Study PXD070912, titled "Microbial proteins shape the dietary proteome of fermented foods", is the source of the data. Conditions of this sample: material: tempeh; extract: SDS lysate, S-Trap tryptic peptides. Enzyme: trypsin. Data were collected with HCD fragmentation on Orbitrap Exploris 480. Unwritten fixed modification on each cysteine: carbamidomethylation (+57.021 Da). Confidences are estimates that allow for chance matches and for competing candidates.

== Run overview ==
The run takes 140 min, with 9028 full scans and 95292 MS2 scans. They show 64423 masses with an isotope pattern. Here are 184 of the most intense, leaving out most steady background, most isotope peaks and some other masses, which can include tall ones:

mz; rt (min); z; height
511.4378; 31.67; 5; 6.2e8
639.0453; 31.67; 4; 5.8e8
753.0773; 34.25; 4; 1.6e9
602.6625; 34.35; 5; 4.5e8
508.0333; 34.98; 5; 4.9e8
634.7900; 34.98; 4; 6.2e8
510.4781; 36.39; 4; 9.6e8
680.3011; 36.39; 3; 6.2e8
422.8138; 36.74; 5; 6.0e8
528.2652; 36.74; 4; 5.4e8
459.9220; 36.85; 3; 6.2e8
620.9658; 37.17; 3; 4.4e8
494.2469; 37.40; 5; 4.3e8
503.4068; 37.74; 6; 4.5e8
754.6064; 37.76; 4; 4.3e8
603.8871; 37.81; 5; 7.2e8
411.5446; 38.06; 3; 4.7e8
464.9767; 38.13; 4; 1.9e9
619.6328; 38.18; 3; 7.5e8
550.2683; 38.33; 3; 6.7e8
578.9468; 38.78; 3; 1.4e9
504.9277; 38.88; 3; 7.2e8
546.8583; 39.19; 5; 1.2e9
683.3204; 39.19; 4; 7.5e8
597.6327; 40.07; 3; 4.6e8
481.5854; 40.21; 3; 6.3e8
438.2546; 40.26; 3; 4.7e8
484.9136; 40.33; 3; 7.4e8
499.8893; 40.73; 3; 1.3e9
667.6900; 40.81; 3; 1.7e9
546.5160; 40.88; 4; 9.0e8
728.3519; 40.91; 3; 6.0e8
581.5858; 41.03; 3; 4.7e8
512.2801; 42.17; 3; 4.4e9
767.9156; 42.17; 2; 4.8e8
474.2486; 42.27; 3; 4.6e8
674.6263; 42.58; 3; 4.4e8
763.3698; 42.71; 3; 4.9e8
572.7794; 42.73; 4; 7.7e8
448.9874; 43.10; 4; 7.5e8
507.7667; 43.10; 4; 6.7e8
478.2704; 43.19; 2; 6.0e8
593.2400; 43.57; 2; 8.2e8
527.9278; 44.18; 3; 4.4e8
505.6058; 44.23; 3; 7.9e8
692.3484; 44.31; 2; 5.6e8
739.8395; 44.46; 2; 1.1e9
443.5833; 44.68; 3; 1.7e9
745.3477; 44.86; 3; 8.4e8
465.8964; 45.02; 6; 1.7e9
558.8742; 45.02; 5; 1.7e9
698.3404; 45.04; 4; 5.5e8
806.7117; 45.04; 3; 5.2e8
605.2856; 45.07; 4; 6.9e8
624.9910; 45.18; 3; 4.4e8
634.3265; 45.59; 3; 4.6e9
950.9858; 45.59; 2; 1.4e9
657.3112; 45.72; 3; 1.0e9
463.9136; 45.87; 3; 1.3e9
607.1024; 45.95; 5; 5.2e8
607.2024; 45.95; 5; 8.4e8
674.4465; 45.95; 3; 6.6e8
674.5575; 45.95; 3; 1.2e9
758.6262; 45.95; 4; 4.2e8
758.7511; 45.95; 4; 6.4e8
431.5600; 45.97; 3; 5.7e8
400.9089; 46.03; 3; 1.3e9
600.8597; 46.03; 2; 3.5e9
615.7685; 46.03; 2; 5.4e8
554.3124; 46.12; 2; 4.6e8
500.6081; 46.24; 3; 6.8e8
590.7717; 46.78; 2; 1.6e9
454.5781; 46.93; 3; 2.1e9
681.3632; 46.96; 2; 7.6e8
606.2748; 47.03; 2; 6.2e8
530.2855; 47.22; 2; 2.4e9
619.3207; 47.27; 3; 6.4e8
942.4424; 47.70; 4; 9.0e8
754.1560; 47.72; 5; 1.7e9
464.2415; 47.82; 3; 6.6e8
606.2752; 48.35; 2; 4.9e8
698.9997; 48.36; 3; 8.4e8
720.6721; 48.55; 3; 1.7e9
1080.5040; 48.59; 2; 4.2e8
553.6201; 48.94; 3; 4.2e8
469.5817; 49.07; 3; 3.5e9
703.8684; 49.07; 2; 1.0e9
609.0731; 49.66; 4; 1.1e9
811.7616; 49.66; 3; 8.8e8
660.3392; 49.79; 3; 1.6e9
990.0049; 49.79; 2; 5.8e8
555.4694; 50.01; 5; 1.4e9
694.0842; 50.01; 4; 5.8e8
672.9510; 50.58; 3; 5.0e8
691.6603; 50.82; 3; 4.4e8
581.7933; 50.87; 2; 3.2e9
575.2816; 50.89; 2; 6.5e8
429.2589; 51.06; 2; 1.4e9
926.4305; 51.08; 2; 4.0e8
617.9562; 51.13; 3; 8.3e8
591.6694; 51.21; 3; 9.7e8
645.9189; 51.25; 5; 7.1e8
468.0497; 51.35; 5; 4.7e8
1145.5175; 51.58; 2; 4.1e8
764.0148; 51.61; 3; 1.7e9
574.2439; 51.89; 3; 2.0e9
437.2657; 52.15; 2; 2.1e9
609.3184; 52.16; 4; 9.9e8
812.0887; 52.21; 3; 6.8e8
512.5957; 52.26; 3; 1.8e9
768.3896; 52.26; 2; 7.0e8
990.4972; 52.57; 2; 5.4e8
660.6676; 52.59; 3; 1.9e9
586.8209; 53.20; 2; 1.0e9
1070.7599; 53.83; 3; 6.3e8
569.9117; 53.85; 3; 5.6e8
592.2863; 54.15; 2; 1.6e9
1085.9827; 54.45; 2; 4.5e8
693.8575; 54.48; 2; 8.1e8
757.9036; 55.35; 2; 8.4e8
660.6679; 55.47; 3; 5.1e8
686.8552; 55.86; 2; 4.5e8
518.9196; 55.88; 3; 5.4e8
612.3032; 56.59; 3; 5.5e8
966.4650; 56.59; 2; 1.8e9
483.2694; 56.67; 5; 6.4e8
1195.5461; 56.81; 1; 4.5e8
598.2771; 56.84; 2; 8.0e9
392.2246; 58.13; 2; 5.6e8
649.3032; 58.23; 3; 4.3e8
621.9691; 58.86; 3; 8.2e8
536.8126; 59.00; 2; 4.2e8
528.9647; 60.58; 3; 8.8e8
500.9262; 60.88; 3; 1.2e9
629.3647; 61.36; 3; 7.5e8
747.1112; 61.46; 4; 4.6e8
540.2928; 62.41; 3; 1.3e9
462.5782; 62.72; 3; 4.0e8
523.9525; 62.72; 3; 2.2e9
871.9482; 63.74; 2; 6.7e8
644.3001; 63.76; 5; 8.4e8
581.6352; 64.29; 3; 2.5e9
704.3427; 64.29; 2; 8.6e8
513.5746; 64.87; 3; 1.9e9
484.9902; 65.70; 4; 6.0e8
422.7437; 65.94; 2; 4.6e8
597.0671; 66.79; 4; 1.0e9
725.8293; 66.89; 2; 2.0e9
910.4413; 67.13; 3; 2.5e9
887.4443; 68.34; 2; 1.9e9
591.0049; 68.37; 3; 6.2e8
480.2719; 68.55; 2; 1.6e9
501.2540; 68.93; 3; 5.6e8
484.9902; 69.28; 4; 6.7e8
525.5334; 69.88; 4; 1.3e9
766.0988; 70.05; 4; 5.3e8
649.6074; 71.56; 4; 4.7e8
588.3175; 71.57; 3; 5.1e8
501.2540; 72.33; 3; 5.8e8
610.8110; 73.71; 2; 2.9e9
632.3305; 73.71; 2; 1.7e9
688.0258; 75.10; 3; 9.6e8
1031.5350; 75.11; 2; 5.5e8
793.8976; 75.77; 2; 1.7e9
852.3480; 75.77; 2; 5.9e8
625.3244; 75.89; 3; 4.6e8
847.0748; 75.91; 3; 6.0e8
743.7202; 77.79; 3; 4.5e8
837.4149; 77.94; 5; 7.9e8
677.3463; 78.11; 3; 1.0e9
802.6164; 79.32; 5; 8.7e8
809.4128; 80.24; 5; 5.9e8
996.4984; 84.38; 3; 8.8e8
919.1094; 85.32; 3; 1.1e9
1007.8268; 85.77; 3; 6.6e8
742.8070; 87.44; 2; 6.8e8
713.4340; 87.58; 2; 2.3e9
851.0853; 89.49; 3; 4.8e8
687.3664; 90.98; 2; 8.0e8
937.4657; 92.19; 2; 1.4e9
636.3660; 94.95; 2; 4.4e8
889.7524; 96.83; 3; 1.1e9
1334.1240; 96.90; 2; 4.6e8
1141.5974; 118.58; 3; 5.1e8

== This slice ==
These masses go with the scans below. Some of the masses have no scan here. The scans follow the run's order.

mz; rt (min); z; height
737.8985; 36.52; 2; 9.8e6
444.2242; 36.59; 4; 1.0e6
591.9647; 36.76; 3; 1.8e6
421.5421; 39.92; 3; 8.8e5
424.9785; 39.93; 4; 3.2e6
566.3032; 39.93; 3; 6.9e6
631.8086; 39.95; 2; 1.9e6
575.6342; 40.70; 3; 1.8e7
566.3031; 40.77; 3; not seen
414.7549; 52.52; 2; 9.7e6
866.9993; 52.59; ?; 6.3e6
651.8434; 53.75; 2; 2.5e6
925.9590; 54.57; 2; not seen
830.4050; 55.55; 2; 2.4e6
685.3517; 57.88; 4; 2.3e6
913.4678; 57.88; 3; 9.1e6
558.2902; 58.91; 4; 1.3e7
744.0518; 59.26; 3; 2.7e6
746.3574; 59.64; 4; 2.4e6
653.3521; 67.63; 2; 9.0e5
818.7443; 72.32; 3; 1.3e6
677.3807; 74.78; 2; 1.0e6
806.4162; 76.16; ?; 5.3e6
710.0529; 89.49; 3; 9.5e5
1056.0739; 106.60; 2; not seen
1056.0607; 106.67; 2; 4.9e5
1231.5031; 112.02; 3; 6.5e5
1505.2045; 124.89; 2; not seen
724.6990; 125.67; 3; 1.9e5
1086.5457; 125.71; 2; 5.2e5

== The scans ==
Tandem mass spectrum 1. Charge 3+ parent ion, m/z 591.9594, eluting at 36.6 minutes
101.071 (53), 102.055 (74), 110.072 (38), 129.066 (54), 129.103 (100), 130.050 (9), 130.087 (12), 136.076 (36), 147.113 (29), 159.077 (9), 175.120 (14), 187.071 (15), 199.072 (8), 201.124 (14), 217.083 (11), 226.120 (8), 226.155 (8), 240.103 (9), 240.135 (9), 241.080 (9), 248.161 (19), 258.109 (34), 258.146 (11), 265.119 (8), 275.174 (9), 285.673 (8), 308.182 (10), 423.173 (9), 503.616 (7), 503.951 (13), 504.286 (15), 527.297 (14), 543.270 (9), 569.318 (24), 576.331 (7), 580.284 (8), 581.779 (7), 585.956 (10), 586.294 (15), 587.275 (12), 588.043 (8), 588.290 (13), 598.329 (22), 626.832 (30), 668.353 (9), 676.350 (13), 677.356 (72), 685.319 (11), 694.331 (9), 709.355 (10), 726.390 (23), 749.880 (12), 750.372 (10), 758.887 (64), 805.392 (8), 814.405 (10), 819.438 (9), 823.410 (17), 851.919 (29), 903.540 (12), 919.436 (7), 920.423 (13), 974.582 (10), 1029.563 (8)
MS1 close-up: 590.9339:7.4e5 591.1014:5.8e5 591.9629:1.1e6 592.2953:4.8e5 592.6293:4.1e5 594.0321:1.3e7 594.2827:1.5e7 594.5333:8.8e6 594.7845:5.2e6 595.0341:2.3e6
ID: AGEYTDYAAQKAKETK [99%]
Marked peaks:
* 101.071 = a2
* 102.055 = immonium E
* 129.066 = b2
* 129.103 = y1-H2O
* 130.087 = y1-NH3
* 136.076 = immonium Y
* 147.113 = y1
* 159.077 = int(GE-CO)
* 187.071 = int(GE)
* 199.072 = int(TD-H2O)
* 217.083 = int(TD)
* 240.135 = int(KE-H2O)
* 248.161 = y2
* 258.109 = b3
* 258.146 = int(KE)
* 265.119 = int(YT)
* 569.318 = y10^2+
* 576.331 = y5
* 585.956 = parent-H2O^3+
* 586.294 = parent-H2O^3+ isotope
* 626.832 = y11^2+
* 668.353 = y12-H2O^2+
* 677.356 = y12^2+
* 749.880 = y13-H2O^2+
* 750.372 = y13-NH3^2+
* 758.887 = y13^2+
* 814.405 = y14-H2O^2+
* 823.410 = y14^2+
* 851.919 = y15^2+

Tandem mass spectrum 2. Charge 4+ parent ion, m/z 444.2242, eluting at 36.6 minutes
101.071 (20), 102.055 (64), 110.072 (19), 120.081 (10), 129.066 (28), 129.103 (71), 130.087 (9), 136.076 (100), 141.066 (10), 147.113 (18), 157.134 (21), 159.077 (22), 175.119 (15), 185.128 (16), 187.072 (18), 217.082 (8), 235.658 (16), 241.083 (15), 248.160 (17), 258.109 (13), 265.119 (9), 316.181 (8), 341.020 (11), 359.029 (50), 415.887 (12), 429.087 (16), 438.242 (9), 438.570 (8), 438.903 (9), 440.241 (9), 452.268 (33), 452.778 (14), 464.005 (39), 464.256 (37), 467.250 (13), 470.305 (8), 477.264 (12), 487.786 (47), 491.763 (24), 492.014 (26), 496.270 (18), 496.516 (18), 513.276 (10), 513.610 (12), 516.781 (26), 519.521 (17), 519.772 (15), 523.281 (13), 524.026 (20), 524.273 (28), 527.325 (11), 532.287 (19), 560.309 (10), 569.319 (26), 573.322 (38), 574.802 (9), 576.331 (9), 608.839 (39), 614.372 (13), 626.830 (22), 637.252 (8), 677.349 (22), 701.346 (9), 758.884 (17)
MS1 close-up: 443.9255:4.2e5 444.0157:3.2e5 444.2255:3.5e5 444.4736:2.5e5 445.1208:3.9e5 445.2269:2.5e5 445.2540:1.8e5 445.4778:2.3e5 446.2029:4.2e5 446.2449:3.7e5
Same neutral mass as scan 1, at another charge and at about the same time. Recurring here: scan 1's b3, y1, y2, y5, y10^2+, y11^2+, y12^2+ and y13^2+.
ID: AGEYTDYAAQKAKETK [99%]
Marked peaks:
* 101.071 = a2
* 102.055 = immonium E
* 129.066 = b2
* 129.103 = y1-H2O
* 130.087 = y1-NH3
* 136.076 = immonium Y
* 147.113 = y1
* 248.160 = y2
* 258.109 = b3
* 452.268 = y8^2+
* 487.786 = y9^2+
* 560.309 = y10-H2O^2+
* 569.319 = y10^2+
* 576.331 = y5
* 626.830 = y11^2+
* 637.252 = b6
* 677.349 = y12^2+
* 758.884 = y13^2+

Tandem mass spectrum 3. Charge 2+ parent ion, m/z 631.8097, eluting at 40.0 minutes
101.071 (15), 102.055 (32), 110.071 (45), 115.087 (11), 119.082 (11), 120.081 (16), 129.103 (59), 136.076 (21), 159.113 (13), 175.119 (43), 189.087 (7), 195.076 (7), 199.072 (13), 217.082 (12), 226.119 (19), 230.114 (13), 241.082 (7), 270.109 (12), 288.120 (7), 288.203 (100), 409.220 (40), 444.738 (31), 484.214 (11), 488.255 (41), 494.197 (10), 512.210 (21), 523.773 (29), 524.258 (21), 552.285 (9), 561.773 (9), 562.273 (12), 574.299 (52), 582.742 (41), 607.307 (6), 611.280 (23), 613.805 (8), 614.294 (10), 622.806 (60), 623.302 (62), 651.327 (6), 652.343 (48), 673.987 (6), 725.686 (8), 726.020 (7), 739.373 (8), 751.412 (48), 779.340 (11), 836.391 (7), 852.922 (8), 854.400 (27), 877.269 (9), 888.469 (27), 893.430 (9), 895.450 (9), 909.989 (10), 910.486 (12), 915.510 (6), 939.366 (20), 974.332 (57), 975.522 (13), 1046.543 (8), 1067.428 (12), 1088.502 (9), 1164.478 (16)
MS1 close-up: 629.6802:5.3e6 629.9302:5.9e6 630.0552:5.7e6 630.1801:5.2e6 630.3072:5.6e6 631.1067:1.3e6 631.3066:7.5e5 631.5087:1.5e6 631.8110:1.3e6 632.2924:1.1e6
ID: DTASHVKDYAR [99%]
Marked peaks:
* 110.071 = immonium H
* 136.076 = immonium Y
* 175.119 = y1
* 189.087 = a2
* 199.072 = b2-H2O
* 217.082 = b2
* 270.109 = b3-H2O
* 288.120 = b3
* 409.220 = y3
* 444.738 = y7^2+
* 484.214 = a5
* 488.255 = y8^2+
* 494.197 = b5-H2O
* 512.210 = b5
* 523.773 = y9^2+
* 574.299 = y10^2+
* 611.280 = b6
* 622.806 = parent-H2O^2+
* 623.302 = parent-NH3^2+
* 652.343 = y5
* 739.373 = b7
* 751.412 = y6
* 836.391 = b8-H2O
* 854.400 = b8
* 888.469 = y7
* 1046.543 = y9
* 1088.502 = b10

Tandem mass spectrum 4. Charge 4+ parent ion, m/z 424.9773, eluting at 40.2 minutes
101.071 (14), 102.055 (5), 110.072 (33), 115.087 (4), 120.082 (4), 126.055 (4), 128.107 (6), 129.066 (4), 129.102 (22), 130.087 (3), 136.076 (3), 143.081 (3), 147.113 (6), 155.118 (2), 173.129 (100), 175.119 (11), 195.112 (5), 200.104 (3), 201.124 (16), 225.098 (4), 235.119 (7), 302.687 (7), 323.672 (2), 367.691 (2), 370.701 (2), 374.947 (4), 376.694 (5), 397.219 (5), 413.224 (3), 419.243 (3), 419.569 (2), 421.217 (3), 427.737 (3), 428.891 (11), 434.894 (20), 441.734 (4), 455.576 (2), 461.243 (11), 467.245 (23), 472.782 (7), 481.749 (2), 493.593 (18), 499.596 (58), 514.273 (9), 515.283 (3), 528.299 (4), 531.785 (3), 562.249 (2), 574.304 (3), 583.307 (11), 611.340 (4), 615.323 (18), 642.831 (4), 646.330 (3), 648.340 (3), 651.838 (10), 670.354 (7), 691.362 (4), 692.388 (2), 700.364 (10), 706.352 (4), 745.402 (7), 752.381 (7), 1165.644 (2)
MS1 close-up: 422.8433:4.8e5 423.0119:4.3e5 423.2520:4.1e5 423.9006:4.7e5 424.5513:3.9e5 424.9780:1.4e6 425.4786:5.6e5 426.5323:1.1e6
ID: TVPPHSVQVHTTTHR [99%]
Marked peaks:
* 101.071 = immonium Q
* 110.072 = immonium H
* 173.129 = a2
* 175.119 = y1
* 195.112 = int(PP)
* 201.124 = b2
* 225.098 = int(HS)
* 235.119 = int(PH)
* 367.691 = y6-H2O^2+
* 374.947 = y13^4+
* 376.694 = y6^2+
* 413.224 = y3
* 421.217 = int(PHSV)
* 428.891 = b12^3+
* 434.894 = y11^3+
* 467.245 = y12^3+
* 481.749 = y8-NH3^2+
* 499.596 = y13^3+
* 514.273 = y4
* 574.304 = y10-H2O^2+
* 583.307 = y10^2+
* 615.323 = y5
* 646.330 = int(PPHSVQ)
* 651.838 = y11^2+
* 691.362 = y12-H2O^2+
* 700.364 = y12^2+
* 752.381 = y6

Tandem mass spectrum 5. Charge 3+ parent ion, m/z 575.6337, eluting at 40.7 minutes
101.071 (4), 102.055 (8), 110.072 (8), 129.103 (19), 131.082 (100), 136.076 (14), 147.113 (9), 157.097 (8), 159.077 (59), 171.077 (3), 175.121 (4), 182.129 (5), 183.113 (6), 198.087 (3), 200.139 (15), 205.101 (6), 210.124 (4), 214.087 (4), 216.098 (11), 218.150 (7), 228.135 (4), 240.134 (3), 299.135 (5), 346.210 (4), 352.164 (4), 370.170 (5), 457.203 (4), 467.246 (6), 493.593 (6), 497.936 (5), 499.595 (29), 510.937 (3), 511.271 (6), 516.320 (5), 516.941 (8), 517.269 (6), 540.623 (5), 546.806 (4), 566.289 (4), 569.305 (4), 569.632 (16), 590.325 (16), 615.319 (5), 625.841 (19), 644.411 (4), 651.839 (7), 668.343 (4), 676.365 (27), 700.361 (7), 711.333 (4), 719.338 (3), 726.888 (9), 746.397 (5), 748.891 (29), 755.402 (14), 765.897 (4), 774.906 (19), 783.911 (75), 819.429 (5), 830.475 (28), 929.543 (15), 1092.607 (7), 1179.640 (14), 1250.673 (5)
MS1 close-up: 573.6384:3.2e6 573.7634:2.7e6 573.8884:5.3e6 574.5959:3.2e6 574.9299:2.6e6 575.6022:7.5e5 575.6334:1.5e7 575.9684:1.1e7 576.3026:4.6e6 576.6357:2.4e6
ID: SAGGTTASYVGEKAVQAK [99%]
Marked peaks:
* 101.071 = immonium Q
* 102.055 = immonium E
* 129.103 = y1-H2O
* 131.082 = a2
* 136.076 = immonium Y
* 147.113 = y1
* 157.097 = int(VG)
* 159.077 = b2
* 198.087 = b3-H2O
* 200.139 = y2-H2O
* 216.098 = b3
* 218.150 = y2
* 228.135 = int(VQ)
* 346.210 = y3
* 457.203 = b6-H2O
* 516.320 = y5
* 546.806 = y10^2+
* 569.632 = parent-H2O^3+
* 590.325 = y11^2+
* 625.841 = y12^2+
* 644.411 = y6
* 676.365 = y13^2+
* 726.888 = y14^2+
* 746.397 = y15-H2O^2+
* 755.402 = y15^2+
* 774.906 = y16-H2O^2+
* 783.911 = y16^2+
* 819.429 = y17^2+
* 830.475 = y8
* 929.543 = y9
* 1092.607 = y10
* 1179.640 = y11
* 1250.673 = y12

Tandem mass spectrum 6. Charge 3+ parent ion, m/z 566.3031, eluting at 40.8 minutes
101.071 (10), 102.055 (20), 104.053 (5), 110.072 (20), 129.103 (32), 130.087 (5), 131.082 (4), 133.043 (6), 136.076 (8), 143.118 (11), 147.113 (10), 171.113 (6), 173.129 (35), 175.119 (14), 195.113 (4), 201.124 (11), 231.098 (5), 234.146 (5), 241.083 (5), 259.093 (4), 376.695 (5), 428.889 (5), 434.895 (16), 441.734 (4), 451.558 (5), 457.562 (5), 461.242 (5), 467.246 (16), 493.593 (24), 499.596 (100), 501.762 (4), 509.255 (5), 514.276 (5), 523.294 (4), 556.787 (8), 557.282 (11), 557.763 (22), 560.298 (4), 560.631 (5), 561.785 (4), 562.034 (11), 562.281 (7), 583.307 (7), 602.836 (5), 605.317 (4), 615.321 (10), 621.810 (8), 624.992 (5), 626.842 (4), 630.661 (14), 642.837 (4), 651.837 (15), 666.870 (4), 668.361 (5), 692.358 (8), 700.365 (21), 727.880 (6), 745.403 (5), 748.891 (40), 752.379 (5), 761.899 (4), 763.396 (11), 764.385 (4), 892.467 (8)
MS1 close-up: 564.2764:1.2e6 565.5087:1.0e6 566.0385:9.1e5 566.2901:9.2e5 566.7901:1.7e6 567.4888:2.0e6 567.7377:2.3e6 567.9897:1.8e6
Same neutral mass as scan 4, in a different charge state. Shared peaks include that scan's y5, y6, y6^2+, y10^2+, y11^2+, y12^2+, y12^3+ and y13^3+.
ID: TVPPHSVQVHTTTHR [99%]
Marked peaks:
* 101.071 = immonium Q
* 110.072 = immonium H
* 173.129 = a2
* 175.119 = y1
* 201.124 = b2
* 376.695 = y6^2+
* 467.246 = y12^3+
* 499.596 = y13^3+
* 514.276 = y4
* 560.298 = parent-H2O^3+
* 560.631 = parent-NH3^3+
* 583.307 = y10^2+
* 615.321 = y5
* 642.837 = b12^2+
* 651.837 = y11^2+
* 700.365 = y12^2+
* 748.891 = y13^2+
* 752.379 = y6
* 761.899 = b14^2+

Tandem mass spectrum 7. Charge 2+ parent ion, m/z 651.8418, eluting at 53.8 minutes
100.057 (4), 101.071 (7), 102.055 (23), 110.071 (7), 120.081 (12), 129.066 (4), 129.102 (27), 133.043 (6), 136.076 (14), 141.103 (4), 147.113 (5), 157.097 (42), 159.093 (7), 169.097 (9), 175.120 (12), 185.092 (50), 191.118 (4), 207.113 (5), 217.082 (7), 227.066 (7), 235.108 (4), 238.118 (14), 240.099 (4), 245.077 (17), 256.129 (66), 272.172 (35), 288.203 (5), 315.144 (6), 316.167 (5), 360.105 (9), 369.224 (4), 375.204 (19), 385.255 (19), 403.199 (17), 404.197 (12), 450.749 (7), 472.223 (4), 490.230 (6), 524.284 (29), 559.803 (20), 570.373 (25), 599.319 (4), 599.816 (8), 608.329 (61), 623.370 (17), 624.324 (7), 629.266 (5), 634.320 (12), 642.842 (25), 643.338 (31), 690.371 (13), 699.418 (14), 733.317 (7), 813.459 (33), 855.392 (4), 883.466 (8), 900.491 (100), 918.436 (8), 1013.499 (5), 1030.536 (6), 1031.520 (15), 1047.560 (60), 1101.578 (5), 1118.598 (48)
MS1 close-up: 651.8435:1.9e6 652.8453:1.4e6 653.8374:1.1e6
ID: SPAFSNEGKLPR [99%]
Marked peaks:
* 102.055 = immonium E
* 120.081 = immonium F
* 141.103 = int(PA-CO)
* 157.097 = a2
* 169.097 = int(PA)
* 175.120 = y1
* 185.092 = b2
* 207.113 = int(FS-CO)
* 235.108 = int(FS)
* 238.118 = b3-H2O
* 256.129 = b3
* 272.172 = y2
* 316.167 = int(PAF)
* 375.204 = a4
* 385.255 = y3
* 403.199 = b4
* 450.749 = y8^2+
* 472.223 = b5-H2O
* 490.230 = b5
* 524.284 = y9^2+
* 559.803 = y10^2+
* 570.373 = y5
* 599.319 = y11-H2O^2+
* 599.816 = y11-NH3^2+
* 608.329 = y11^2+
* 642.842 = parent-H2O^2+
* 643.338 = parent-NH3^2+
* 699.418 = y6
* 733.317 = b7
* 813.459 = y7
* 883.466 = y8-NH3
* 900.491 = y8
* 918.436 = b9
* 1013.499 = b10-H2O
* 1030.536 = y9-NH3
* 1031.520 = b10
* 1047.560 = y9
* 1101.578 = y10-NH3
* 1118.598 = y10

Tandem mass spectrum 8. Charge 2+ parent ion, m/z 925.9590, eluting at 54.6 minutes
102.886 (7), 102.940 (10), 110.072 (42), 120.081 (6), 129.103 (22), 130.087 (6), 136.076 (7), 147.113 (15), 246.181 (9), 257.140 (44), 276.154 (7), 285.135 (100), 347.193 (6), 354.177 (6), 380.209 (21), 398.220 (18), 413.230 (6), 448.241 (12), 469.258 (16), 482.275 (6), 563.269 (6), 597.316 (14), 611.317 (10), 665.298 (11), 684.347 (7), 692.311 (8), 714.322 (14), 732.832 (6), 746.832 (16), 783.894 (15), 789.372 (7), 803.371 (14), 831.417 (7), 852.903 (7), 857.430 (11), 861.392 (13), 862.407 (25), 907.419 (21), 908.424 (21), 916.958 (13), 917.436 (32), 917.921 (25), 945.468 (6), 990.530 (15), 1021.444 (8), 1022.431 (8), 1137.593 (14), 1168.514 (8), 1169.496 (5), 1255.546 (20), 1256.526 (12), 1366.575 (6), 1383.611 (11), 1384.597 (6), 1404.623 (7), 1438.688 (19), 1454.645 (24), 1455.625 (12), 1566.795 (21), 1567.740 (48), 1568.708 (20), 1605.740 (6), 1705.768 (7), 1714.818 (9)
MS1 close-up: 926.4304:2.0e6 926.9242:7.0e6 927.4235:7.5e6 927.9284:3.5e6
ID: HFKGEDFPEQNYIVK [99%]
Marked peaks:
* 110.072 = immonium H
* 120.081 = immonium F
* 129.103 = y1-H2O
* 130.087 = y1-NH3
* 136.076 = immonium Y
* 147.113 = y1
* 246.181 = y2
* 257.140 = a2
* 285.135 = b2
* 413.230 = b3
* 665.298 = b11^2+
* 714.322 = b6
* 746.832 = b12^2+
* 783.894 = y13^2+
* 803.371 = b13^2+
* 852.903 = b14^2+
* 857.430 = y14^2+
* 861.392 = b7
* 916.958 = parent-H2O^2+
* 990.530 = y8
* 1137.593 = y9
* 1438.688 = y12
* 1566.795 = y13
* 1605.740 = b13

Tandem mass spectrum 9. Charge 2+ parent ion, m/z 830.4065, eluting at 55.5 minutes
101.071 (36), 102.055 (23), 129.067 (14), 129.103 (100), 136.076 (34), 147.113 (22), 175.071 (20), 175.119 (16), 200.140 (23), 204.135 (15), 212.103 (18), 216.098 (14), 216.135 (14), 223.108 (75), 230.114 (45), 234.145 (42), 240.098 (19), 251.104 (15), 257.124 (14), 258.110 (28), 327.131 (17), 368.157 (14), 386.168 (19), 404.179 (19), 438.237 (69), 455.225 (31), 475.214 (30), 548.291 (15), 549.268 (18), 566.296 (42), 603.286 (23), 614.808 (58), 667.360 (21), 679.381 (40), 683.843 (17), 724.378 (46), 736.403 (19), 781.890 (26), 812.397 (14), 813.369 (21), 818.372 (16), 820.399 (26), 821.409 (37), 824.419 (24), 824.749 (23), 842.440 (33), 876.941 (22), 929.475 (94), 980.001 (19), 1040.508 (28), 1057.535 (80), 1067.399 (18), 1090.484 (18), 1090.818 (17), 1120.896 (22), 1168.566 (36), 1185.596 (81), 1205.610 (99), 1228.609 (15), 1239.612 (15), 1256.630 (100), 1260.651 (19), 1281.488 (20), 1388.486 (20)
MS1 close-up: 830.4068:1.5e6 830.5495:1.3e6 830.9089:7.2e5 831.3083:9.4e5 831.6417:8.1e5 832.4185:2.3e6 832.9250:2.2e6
ID: SSTQAQQSYLQGFSK [99%]
Marked peaks:
* 101.071 = immonium Q
* 129.103 = y1-H2O
* 136.076 = immonium Y
* 147.113 = y1
* 175.071 = b2
* 212.103 = int(TQ-H2O)
* 216.098 = int(QS)
* 216.135 = y2-H2O
* 223.108 = int(SY-CO)
* 230.114 = int(TQ)
* 234.145 = y2
* 251.104 = int(SY)
* 257.124 = int(QQ)
* 258.110 = b3-H2O
* 386.168 = b4-H2O
* 404.179 = b4
* 438.237 = y4
* 475.214 = b5
* 548.291 = y5-H2O
* 549.268 = y5-NH3
* 566.296 = y5
* 679.381 = y6
* 683.843 = y12-H2O^2+
* 818.372 = b8
* 821.409 = parent-H2O^2+
* 842.440 = y7
* 929.475 = y8
* 1040.508 = y9-NH3
* 1057.535 = y9
* 1168.566 = y10-NH3
* 1185.596 = y10
* 1239.612 = y11-NH3
* 1256.630 = y11

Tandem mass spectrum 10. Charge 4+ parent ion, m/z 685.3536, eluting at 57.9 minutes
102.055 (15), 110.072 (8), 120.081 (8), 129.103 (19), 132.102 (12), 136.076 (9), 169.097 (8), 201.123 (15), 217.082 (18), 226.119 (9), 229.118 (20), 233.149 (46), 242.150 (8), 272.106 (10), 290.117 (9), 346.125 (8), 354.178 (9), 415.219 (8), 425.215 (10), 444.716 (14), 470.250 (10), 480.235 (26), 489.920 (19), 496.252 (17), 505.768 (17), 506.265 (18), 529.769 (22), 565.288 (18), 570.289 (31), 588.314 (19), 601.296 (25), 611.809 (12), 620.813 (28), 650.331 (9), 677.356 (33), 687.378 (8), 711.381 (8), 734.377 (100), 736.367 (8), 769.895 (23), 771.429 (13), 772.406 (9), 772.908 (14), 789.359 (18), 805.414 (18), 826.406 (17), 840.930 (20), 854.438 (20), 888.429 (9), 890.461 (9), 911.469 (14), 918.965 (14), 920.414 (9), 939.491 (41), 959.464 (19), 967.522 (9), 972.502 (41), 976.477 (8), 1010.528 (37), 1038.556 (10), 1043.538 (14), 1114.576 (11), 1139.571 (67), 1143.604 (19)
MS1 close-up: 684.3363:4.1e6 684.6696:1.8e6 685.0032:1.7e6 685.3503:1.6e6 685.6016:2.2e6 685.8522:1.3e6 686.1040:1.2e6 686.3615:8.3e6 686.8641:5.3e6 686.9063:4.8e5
ID: MSAVSGGGAAVAVAAAPAGGAAAPAAEAKEEK [90%]
Marked peaks:
* 102.055 = immonium E
* 129.103 = y1-H2O
* 226.119 = int(PAG)
* 242.150 = int(AAV)
* 272.106 = b3-H2O
* 290.117 = b3
* 354.178 = int(PAGGA)
* 425.215 = int(PAGGAA)
* 489.920 = y16^3+
* 650.331 = y14^2+
* 734.377 = y16^2+
* 769.895 = y17^2+
* 789.359 = b10
* 805.414 = y18^2+
* 840.930 = y19^2+
* 888.429 = b11
* 890.461 = y20^2+
* 959.464 = b12
* 972.502 = y9
* 1043.538 = y10
* 1114.576 = y11

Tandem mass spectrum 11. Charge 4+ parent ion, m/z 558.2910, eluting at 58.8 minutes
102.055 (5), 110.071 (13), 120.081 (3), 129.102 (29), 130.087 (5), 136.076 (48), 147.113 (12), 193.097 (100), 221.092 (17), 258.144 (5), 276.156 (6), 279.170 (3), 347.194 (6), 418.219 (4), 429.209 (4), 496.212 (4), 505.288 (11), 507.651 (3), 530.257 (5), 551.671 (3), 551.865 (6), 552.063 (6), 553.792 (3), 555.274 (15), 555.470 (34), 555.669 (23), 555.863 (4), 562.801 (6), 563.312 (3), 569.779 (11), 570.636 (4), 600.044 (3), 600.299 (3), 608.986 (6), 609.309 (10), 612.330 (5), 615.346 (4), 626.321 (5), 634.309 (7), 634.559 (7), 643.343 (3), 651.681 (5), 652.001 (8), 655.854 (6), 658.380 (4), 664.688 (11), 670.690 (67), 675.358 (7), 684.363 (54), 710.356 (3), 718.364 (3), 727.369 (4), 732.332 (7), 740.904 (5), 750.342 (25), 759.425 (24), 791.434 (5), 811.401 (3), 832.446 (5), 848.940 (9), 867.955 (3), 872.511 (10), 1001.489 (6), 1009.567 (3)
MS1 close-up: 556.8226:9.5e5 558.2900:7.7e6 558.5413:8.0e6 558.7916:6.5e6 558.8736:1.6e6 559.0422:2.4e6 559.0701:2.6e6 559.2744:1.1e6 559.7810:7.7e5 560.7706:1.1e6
ID: GYGGAKDTIGSVDHITTPLAEK [99%]
Marked peaks:
* 102.055 = immonium E
* 110.071 = immonium H
* 129.102 = y1-H2O
* 130.087 = y1-NH3
* 136.076 = immonium Y
* 147.113 = y1
* 193.097 = a2
* 221.092 = b2
* 258.144 = y2-H2O
* 276.156 = y2
* 279.170 = y5^2+
* 347.194 = y3
* 505.288 = y9^2+
* 553.792 = parent-H2O^4+
* 562.801 = y10^2+
* 612.330 = y11^2+
* 651.681 = y19^3+
* 655.854 = y12^2+
* 658.380 = y6
* 670.690 = y20^3+
* 675.358 = y13-H2O^2+
* 684.363 = y13^2+
* 732.332 = b8-H2O
* 740.904 = y14^2+
* 750.342 = b8
* 759.425 = y7
* 791.434 = y15^2+
* 848.940 = y16^2+
* 872.511 = y8
* 1009.567 = y9

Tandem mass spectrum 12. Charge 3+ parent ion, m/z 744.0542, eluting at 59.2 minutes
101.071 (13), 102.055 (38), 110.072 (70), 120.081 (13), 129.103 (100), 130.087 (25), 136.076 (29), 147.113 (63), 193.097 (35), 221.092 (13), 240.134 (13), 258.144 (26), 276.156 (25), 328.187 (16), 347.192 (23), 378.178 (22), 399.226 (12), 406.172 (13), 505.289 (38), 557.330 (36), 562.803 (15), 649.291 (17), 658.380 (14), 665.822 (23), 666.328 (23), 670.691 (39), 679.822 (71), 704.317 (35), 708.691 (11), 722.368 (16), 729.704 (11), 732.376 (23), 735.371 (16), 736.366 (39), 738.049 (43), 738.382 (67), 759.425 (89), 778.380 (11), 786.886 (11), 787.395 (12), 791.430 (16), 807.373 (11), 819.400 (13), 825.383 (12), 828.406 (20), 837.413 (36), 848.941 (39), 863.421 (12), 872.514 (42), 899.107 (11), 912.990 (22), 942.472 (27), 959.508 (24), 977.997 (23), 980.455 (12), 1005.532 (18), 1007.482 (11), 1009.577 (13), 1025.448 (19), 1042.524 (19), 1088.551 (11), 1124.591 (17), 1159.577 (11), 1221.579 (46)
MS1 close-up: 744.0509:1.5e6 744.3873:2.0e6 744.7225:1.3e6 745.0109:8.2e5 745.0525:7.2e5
Same neutral mass as scan 11, in a different charge state and at about the same time. The peaks in common include scan 11's y7, y8, y9, y9^2+, y10^2+, y15^2+, y16^2+ and y20^3+.
ID: GYGGAKDTIGSVDHITTPLAEK [99%]
Marked peaks:
* 102.055 = immonium E
* 110.072 = immonium H
* 129.103 = y1-H2O
* 130.087 = y1-NH3
* 136.076 = immonium Y
* 147.113 = y1
* 193.097 = a2
* 221.092 = b2
* 258.144 = y2-H2O
* 276.156 = y2
* 347.192 = y3
* 378.178 = a5
* 406.172 = b5
* 505.289 = y9^2+
* 557.330 = y5
* 562.803 = y10^2+
* 649.291 = b7
* 658.380 = y6
* 670.691 = y20^3+
* 679.822 = b14^2+
* 736.366 = b15^2+
* 738.049 = parent-H2O^3+
* 738.382 = parent-NH3^3+
* 759.425 = y7
* 778.380 = b16-NH3^2+
* 786.886 = b16^2+
* 787.395 = b16^2+ isotope
* 791.430 = y15^2+
* 828.406 = b17-H2O^2+
* 837.413 = b17^2+
* 848.941 = y16^2+
* 863.421 = b9
* 872.514 = y8
* 912.990 = y17^2+
* 942.472 = b19^2+
* 977.997 = b20^2+
* 1005.532 = y20^2+
* 1007.482 = b11
* 1009.577 = y9
* 1042.524 = b21^2+
* 1088.551 = b12-H2O
* 1124.591 = y10
* 1221.579 = b13

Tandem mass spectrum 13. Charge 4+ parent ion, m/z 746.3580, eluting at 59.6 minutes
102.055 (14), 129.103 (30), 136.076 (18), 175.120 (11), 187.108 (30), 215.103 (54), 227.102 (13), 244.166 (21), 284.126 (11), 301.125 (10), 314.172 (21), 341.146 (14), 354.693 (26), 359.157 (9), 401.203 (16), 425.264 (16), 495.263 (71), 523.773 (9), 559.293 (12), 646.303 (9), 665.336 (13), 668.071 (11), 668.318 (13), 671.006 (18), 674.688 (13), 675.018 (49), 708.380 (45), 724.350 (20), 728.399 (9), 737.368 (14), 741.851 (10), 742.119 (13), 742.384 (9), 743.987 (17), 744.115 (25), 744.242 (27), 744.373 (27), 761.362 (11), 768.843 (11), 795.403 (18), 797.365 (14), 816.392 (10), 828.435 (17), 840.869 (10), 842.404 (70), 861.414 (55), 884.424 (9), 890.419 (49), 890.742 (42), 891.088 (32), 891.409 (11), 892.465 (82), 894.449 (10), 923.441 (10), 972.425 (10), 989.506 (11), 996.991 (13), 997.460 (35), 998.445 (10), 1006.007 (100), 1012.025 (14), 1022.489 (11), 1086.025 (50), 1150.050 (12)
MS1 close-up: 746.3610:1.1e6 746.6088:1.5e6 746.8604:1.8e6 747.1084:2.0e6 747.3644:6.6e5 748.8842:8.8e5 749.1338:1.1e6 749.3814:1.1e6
ID: VDVSGPEQCPEEGRLPDAGPPSPADHLR [99%]
Marked peaks:
* 102.055 = immonium E
* 175.120 = y1
* 187.108 = a2
* 215.103 = b2
* 227.102 = int(PE)
* 284.126 = int(GPE)
* 314.172 = b3
* 341.146 = int(PDAG)
* 354.693 = y6^2+
* 359.157 = int(DVSG)
* 401.203 = b4
* 425.264 = y3
* 495.263 = y9^2+
* 523.773 = y10^2+
* 559.293 = y11^2+
* 665.336 = y13^2+
* 668.071 = y25^4+
* 668.318 = y25^4+ isotope
* 671.006 = y19^3+
* 708.380 = y6
* 724.350 = y20^3+
* 741.851 = parent-H2O^4+
* 828.435 = y16^2+
* 842.404 = y23^3+
* 861.414 = y24^3+
* 890.419 = y25^3+
* 892.465 = y8
* 923.441 = y26^3+
* 996.991 = y19-H2O^2+
* 997.460 = b19^2+
* 1006.007 = y19^2+
* 1086.025 = y20^2+
* 1150.050 = y21^2+

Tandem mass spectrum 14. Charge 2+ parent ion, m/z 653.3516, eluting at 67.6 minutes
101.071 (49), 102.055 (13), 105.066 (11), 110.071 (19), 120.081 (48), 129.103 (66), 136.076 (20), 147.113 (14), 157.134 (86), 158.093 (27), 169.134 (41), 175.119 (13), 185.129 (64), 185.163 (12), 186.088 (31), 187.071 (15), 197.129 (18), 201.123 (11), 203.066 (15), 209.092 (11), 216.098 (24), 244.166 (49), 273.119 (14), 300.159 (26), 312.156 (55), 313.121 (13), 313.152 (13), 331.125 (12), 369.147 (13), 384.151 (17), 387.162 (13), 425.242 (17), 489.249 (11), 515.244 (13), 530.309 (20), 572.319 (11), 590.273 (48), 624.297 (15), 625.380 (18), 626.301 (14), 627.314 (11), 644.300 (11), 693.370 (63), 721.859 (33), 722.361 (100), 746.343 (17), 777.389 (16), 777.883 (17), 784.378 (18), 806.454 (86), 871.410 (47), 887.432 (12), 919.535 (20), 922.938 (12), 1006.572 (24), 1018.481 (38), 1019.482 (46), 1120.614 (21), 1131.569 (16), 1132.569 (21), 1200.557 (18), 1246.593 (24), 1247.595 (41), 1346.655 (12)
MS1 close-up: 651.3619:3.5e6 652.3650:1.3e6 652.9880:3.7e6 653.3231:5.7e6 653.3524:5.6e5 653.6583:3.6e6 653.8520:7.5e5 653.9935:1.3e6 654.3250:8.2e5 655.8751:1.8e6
ID: NANSIIYALNGR [99%]
Marked peaks:
* 136.076 = immonium Y
* 158.093 = a2
* 175.119 = y1
* 186.088 = b2
* 273.119 = int(ANS)
* 387.162 = b4
* 530.309 = y5
* 693.370 = y6
* 806.454 = y7
* 919.535 = y8
* 1006.572 = y9
* 1120.614 = y10

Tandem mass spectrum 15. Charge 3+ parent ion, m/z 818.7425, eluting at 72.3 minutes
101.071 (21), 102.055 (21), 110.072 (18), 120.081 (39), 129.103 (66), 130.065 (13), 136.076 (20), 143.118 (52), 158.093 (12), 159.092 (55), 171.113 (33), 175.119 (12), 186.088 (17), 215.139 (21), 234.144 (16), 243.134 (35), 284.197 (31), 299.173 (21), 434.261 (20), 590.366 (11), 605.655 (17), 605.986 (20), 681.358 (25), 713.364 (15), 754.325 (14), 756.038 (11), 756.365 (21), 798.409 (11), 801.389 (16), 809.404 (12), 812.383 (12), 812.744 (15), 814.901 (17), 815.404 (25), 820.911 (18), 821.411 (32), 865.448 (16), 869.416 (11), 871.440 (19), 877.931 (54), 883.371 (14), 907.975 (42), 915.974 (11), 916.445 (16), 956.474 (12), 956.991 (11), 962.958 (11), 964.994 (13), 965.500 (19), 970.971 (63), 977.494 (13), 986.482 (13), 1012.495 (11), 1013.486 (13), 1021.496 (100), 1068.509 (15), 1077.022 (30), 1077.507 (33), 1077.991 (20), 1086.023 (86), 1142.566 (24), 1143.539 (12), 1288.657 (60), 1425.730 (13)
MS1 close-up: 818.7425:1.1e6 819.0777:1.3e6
ID: GLIETWNSQHPELQCAGVTVSK [99%]
Marked peaks:
* 101.071 = immonium Q
* 102.055 = immonium E
* 110.072 = immonium H
* 129.103 = y1-H2O
* 143.118 = a2
* 159.092 = immonium W
* 171.113 = b2
* 215.139 = int(IE-CO)
* 234.144 = y2
* 243.134 = int(IE)
* 284.197 = b3
* 434.261 = y4
* 713.364 = y13^2+
* 812.383 = y15-NH3^2+
* 812.744 = parent-H2O^3+
* 820.911 = y15^2+
* 821.411 = y8
* 869.416 = y16-NH3^2+
* 877.931 = y16^2+
* 970.971 = y17^2+
* 1012.495 = y18-H2O^2+
* 1021.496 = y18^2+
* 1077.022 = y19-H2O^2+
* 1077.507 = y19-NH3^2+
* 1086.023 = y19^2+
* 1142.566 = y20^2+
* 1288.657 = y12
* 1425.730 = y13

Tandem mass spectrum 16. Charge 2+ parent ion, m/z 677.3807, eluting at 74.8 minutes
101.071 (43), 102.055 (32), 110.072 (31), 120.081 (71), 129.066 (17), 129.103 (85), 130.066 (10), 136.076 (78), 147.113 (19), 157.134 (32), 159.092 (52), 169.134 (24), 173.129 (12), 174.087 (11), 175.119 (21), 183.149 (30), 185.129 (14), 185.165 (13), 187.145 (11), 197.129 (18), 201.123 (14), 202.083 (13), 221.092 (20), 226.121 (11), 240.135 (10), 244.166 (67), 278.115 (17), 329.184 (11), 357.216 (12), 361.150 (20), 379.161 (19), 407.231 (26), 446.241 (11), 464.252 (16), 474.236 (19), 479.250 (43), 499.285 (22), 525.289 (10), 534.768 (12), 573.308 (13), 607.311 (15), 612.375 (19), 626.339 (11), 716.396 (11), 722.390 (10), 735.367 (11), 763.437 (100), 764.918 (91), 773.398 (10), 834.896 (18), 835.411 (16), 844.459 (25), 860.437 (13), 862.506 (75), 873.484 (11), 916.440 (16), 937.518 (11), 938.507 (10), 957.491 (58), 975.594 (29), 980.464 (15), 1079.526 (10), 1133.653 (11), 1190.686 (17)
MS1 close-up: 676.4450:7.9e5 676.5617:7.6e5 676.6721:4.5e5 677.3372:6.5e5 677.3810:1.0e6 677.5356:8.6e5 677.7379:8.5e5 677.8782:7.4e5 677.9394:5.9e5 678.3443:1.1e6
ID: YGGTLVGSVLYPK [90%]
Marked peaks:
* 129.103 = y1-H2O
* 136.076 = immonium Y
* 147.113 = y1
* 221.092 = b2
* 244.166 = y2
* 278.115 = b3
* 329.184 = int(GGTL)
* 357.216 = int(LVGS)
* 361.150 = b4-H2O
* 379.161 = b4
* 407.231 = y3
* 474.236 = b5-H2O
* 573.308 = b6-H2O
* 735.367 = b8
* 763.437 = y7
* 862.506 = y8
* 975.594 = y9
* 1133.653 = y11
* 1190.686 = y12

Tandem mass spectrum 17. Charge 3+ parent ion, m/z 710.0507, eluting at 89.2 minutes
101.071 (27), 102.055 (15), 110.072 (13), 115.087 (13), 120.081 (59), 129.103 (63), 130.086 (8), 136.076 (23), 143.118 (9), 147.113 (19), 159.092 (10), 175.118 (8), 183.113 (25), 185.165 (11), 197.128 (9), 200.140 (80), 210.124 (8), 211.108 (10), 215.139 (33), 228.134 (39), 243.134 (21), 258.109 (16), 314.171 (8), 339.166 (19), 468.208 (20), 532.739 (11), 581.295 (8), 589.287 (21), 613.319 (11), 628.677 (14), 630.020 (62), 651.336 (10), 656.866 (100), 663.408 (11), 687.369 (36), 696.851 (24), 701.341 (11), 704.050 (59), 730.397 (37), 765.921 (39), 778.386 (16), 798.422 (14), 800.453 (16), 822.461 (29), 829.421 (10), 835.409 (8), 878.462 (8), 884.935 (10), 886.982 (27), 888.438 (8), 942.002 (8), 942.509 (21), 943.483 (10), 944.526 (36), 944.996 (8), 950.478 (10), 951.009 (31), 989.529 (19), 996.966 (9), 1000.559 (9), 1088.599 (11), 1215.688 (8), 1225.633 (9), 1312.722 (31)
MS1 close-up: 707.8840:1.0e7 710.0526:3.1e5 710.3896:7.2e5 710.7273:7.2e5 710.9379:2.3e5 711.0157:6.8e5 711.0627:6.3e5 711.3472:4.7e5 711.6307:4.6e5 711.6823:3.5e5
ID: QVQELAFPGSAQDVERLLK [99%]
Marked peaks:
* 101.071 = a1
* 102.055 = immonium E
* 120.081 = immonium F
* 129.103 = y1-H2O
* 130.086 = y1-NH3
* 147.113 = y1
* 200.140 = a2
* 210.124 = b2-H2O
* 211.108 = b2-NH3
* 215.139 = int(EL-CO)
* 228.134 = b2
* 243.134 = int(EL)
* 258.109 = int(QE)
* 314.171 = int(ELA)
* 339.166 = b3-NH3
* 468.208 = b4-NH3
* 581.295 = b5-NH3
* 656.866 = y12^2+
* 704.050 = parent-H2O^3+
* 730.397 = y13^2+
* 765.921 = y14^2+
* 798.422 = b7-H2O
* 822.461 = y15^2+
* 878.462 = y16-NH3^2+
* 886.982 = y16^2+
* 942.002 = y17-H2O^2+
* 951.009 = y17^2+
* 1312.722 = y12

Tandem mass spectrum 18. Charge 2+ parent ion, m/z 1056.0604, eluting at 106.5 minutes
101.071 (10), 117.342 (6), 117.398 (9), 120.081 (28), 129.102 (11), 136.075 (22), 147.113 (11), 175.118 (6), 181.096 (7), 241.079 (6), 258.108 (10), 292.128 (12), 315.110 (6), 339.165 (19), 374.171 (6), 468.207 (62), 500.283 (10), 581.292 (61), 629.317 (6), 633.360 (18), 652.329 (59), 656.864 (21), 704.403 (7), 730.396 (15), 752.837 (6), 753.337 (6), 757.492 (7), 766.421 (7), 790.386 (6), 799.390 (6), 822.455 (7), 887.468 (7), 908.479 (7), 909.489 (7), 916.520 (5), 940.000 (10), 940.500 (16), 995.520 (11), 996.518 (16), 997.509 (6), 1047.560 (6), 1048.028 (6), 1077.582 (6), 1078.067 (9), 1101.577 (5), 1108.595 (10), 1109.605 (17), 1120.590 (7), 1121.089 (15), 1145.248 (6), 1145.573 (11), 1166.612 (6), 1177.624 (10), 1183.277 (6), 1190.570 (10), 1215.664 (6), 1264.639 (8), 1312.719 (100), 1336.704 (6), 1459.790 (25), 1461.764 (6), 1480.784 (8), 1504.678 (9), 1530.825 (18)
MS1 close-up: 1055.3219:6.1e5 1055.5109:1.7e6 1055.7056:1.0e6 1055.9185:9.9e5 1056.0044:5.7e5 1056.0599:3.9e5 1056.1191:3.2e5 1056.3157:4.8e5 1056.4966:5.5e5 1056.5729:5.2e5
Relative to scan 17, this peptide measures about 17.02 Da lighter. Recurring here: that scan's y1, y12, y12^2+, y13^2+ and y15^2+.
ID: [Gln->pyro-Glu]-QVQELAFPGSAQDVERLLK [90%]
Marked peaks:
* 101.071 = immonium Q
* 120.081 = immonium F
* 129.102 = y1-H2O
* 147.113 = y1
* 258.108 = int(QE)
* 339.165 = b3
* 468.207 = b4
* 581.292 = b5
* 652.329 = b6
* 656.864 = y12^2+
* 730.396 = y13^2+
* 757.492 = y6
* 799.390 = b7
* 822.455 = y15^2+
* 1215.664 = y11
* 1312.719 = y12
* 1459.790 = y13
* 1530.825 = y14

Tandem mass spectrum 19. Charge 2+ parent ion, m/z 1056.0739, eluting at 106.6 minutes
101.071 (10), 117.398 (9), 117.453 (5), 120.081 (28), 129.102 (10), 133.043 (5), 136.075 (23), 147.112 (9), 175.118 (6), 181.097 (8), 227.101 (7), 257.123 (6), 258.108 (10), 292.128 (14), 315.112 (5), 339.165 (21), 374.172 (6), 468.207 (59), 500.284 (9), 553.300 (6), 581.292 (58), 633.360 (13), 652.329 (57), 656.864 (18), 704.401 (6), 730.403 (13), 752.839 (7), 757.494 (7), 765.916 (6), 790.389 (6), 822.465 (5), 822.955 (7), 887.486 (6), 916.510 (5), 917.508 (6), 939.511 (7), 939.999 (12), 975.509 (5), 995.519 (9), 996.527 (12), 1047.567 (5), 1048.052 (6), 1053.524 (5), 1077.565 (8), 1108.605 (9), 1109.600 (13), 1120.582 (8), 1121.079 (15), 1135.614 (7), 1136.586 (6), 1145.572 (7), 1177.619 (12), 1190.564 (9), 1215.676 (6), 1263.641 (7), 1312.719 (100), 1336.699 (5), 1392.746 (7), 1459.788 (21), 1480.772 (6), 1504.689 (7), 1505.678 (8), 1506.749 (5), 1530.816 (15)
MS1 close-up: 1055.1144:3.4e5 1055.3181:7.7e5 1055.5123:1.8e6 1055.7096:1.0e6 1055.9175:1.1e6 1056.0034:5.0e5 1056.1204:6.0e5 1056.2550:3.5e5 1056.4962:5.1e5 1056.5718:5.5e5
The same precursor as scan 18 and at about the same time. Shared peaks include scan 18's y6, y11, y12, y12^2+, y13, y13^2+, y14 and y15^2+.
ID: [Gln->pyro-Glu]-QVQELAFPGSAQDVERLLK [90%]
Marked peaks:
* 101.071 = immonium Q
* 120.081 = immonium F
* 129.102 = y1-H2O
* 147.112 = y1
* 258.108 = int(QE)
* 339.165 = b3
* 468.207 = b4
* 553.300 = a5
* 581.292 = b5
* 652.329 = b6
* 656.864 = y12^2+
* 730.403 = y13^2+
* 757.494 = y6
* 765.916 = y14^2+
* 822.465 = y15^2+
* 1215.676 = y11
* 1312.719 = y12
* 1459.788 = y13
* 1530.816 = y14

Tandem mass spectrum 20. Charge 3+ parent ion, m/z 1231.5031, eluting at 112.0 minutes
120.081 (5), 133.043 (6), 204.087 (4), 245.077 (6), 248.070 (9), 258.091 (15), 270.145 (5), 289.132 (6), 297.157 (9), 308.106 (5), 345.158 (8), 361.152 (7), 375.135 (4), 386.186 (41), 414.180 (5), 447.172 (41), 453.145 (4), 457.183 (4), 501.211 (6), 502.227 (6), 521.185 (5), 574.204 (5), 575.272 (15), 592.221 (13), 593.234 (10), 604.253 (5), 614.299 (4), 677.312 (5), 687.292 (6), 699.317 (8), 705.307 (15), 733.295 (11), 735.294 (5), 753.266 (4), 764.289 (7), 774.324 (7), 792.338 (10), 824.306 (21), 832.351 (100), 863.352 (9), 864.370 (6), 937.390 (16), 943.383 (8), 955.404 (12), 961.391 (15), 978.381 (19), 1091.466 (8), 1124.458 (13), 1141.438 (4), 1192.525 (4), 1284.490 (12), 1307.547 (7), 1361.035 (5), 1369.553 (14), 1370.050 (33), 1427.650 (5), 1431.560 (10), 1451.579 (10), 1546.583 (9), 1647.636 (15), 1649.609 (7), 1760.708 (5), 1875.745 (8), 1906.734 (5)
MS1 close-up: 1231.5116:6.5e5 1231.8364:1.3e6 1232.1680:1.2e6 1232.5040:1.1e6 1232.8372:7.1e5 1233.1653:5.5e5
ID: SCICALSYPAQCFCVDITDFCYEPCKPSED [99%]
Marked peaks:
* 120.081 = immonium F
* 133.043 = immonium C(cam)
* 245.077 = y2-H2O
* 248.070 = b2
* 258.091 = int(PC)
* 289.132 = int(CK)
* 297.157 = int(PAQ)
* 308.106 = int(CF)
* 345.158 = int(ICA)
* 361.152 = b3
* 375.135 = int(CVD)
* 386.186 = int(PCK)
* 447.172 = y4
* 453.145 = int(CYE)
* 457.183 = int(PAQC)
* 521.185 = b4
* 574.204 = b5-H2O
* 575.272 = y5
* 592.221 = b5
* 604.253 = int(PAQCF)
* 677.312 = a6
* 687.292 = b6-H2O
* 699.317 = int(PCKPSE)
* 705.307 = b6
* 735.294 = y6
* 764.289 = int(PAQCFC)
* 774.324 = b7-H2O
* 792.338 = b7
* 832.351 = y7
* 937.390 = b8-H2O
* 943.383 = y8-H2O
* 955.404 = b8
* 961.391 = y8
* 1124.458 = y9
* 1284.490 = y10
* 1361.035 = y22-NH3^2+
* 1369.553 = y22^2+
* 1370.050 = y22^2+ isotope
* 1431.560 = y11
* 1546.583 = y12
* 1647.636 = y13
* 1760.708 = y14
* 1875.745 = y15

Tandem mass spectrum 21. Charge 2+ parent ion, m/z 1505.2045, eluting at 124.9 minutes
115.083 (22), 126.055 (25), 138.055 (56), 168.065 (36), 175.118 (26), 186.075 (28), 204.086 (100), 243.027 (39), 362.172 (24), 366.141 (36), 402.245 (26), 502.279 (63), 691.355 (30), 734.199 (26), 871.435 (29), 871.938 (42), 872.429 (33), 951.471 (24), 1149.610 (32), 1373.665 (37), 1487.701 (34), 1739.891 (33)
ID: no reliable match

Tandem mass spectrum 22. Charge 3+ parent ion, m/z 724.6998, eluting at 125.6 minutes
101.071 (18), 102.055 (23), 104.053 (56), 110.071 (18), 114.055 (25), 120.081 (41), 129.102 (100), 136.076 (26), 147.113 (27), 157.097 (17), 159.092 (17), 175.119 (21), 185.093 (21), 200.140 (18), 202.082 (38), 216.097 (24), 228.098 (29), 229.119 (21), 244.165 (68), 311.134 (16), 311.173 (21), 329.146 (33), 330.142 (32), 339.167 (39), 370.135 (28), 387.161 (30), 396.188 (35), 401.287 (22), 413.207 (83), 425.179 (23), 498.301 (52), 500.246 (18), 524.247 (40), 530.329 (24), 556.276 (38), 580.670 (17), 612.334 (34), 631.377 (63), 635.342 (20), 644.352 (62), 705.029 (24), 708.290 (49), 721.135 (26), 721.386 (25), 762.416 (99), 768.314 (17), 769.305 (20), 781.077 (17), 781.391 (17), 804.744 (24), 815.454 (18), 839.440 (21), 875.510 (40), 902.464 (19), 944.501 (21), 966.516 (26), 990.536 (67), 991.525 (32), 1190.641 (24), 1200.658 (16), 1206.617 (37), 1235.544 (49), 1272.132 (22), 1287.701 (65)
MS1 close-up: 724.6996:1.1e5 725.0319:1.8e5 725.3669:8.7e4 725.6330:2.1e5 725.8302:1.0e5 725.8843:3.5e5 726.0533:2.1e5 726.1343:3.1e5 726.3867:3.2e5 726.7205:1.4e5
ID: [Acetyl]-ANTNLDDVPSLDLMTELLR [99%]
Marked peaks:
* 102.055 = immonium E
* 104.053 = immonium M
* 114.055 = b1
* 175.119 = y1
* 228.098 = b2
* 311.134 = b3-H2O
* 329.146 = b3
* 330.142 = int(NTN)
* 401.287 = y3
* 413.207 = int(PSLD)
* 425.179 = b4-H2O
* 530.329 = y4
* 556.276 = b5
* 631.377 = y5
* 635.342 = y11-H2O^2+
* 644.352 = y11^2+
* 762.416 = y6
* 768.314 = b7-H2O
* 769.305 = b7-NH3
* 875.510 = y7
* 990.536 = y8
* 1190.641 = y10
* 1287.701 = y11

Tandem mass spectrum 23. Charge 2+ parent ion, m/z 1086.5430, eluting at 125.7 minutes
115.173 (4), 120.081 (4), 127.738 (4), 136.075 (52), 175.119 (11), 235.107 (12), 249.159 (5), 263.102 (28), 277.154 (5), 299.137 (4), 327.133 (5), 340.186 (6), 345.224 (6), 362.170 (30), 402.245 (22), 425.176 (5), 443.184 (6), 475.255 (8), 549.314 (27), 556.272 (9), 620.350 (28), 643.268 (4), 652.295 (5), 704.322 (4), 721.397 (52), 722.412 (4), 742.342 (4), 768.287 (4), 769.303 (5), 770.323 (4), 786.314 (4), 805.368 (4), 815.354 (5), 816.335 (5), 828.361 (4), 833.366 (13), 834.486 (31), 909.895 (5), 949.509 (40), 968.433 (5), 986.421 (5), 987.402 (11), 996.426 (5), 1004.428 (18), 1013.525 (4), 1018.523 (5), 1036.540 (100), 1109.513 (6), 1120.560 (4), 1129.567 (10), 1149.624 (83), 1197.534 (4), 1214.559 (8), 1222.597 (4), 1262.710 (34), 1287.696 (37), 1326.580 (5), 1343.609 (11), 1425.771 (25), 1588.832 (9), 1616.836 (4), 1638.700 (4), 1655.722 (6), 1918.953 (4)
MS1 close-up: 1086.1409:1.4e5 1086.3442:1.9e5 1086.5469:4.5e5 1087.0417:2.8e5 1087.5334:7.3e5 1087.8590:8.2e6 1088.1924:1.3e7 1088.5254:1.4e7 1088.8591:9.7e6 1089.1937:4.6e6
Same neutral mass as scan 22, in a different charge state and at about the same time. Recurring here: that scan's b5, y1 and y11.
ID: [Acetyl]-ANTNLDDVPSLDLMTELLR [90%]
Marked peaks:
* 175.119 = y1
* 425.176 = b4-H2O
* 443.184 = b4
* 556.272 = b5
* 769.303 = b7-NH3
* 786.314 = b7
* 1287.696 = y11
* 1616.836 = y14

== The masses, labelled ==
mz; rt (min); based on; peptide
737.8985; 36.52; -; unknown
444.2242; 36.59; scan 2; AGEYTDYAAQKAKETK
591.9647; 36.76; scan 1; AGEYTDYAAQKAKETK
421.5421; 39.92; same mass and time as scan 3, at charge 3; DTASHVKDYAR
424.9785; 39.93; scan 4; TVPPHSVQVHTTTHR
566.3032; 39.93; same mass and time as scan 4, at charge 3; TVPPHSVQVHTTTHR
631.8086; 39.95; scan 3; DTASHVKDYAR
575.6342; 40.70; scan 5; SAGGTTASYVGEKAVQAK
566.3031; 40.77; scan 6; TVPPHSVQVHTTTHR
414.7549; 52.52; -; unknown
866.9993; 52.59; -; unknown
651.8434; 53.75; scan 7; SPAFSNEGKLPR
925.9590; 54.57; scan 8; HFKGEDFPEQNYIVK
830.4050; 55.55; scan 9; SSTQAQQSYLQGFSK
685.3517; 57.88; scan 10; MSAVSGGGAAVAVAAAPAGGAAAPAAEAKEEK
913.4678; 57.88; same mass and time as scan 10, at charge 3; MSAVSGGGAAVAVAAAPAGGAAAPAAEAKEEK
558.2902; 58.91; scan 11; GYGGAKDTIGSVDHITTPLAEK
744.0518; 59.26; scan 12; GYGGAKDTIGSVDHITTPLAEK
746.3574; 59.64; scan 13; VDVSGPEQCPEEGRLPDAGPPSPADHLR
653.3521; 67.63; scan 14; NANSIIYALNGR
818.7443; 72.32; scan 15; GLIETWNSQHPELQCAGVTVSK
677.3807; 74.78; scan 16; YGGTLVGSVLYPK
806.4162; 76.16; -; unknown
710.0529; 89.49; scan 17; QVQELAFPGSAQDVERLLK
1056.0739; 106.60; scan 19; [Gln->pyro-Glu]-QVQELAFPGSAQDVERLLK
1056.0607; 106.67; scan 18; [Gln->pyro-Glu]-QVQELAFPGSAQDVERLLK
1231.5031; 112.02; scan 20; SCICALSYPAQCFCVDITDFCYEPCKPSED
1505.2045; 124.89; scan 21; unknown
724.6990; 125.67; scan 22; [Acetyl]-ANTNLDDVPSLDLMTELLR
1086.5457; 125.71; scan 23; [Acetyl]-ANTNLDDVPSLDLMTELLR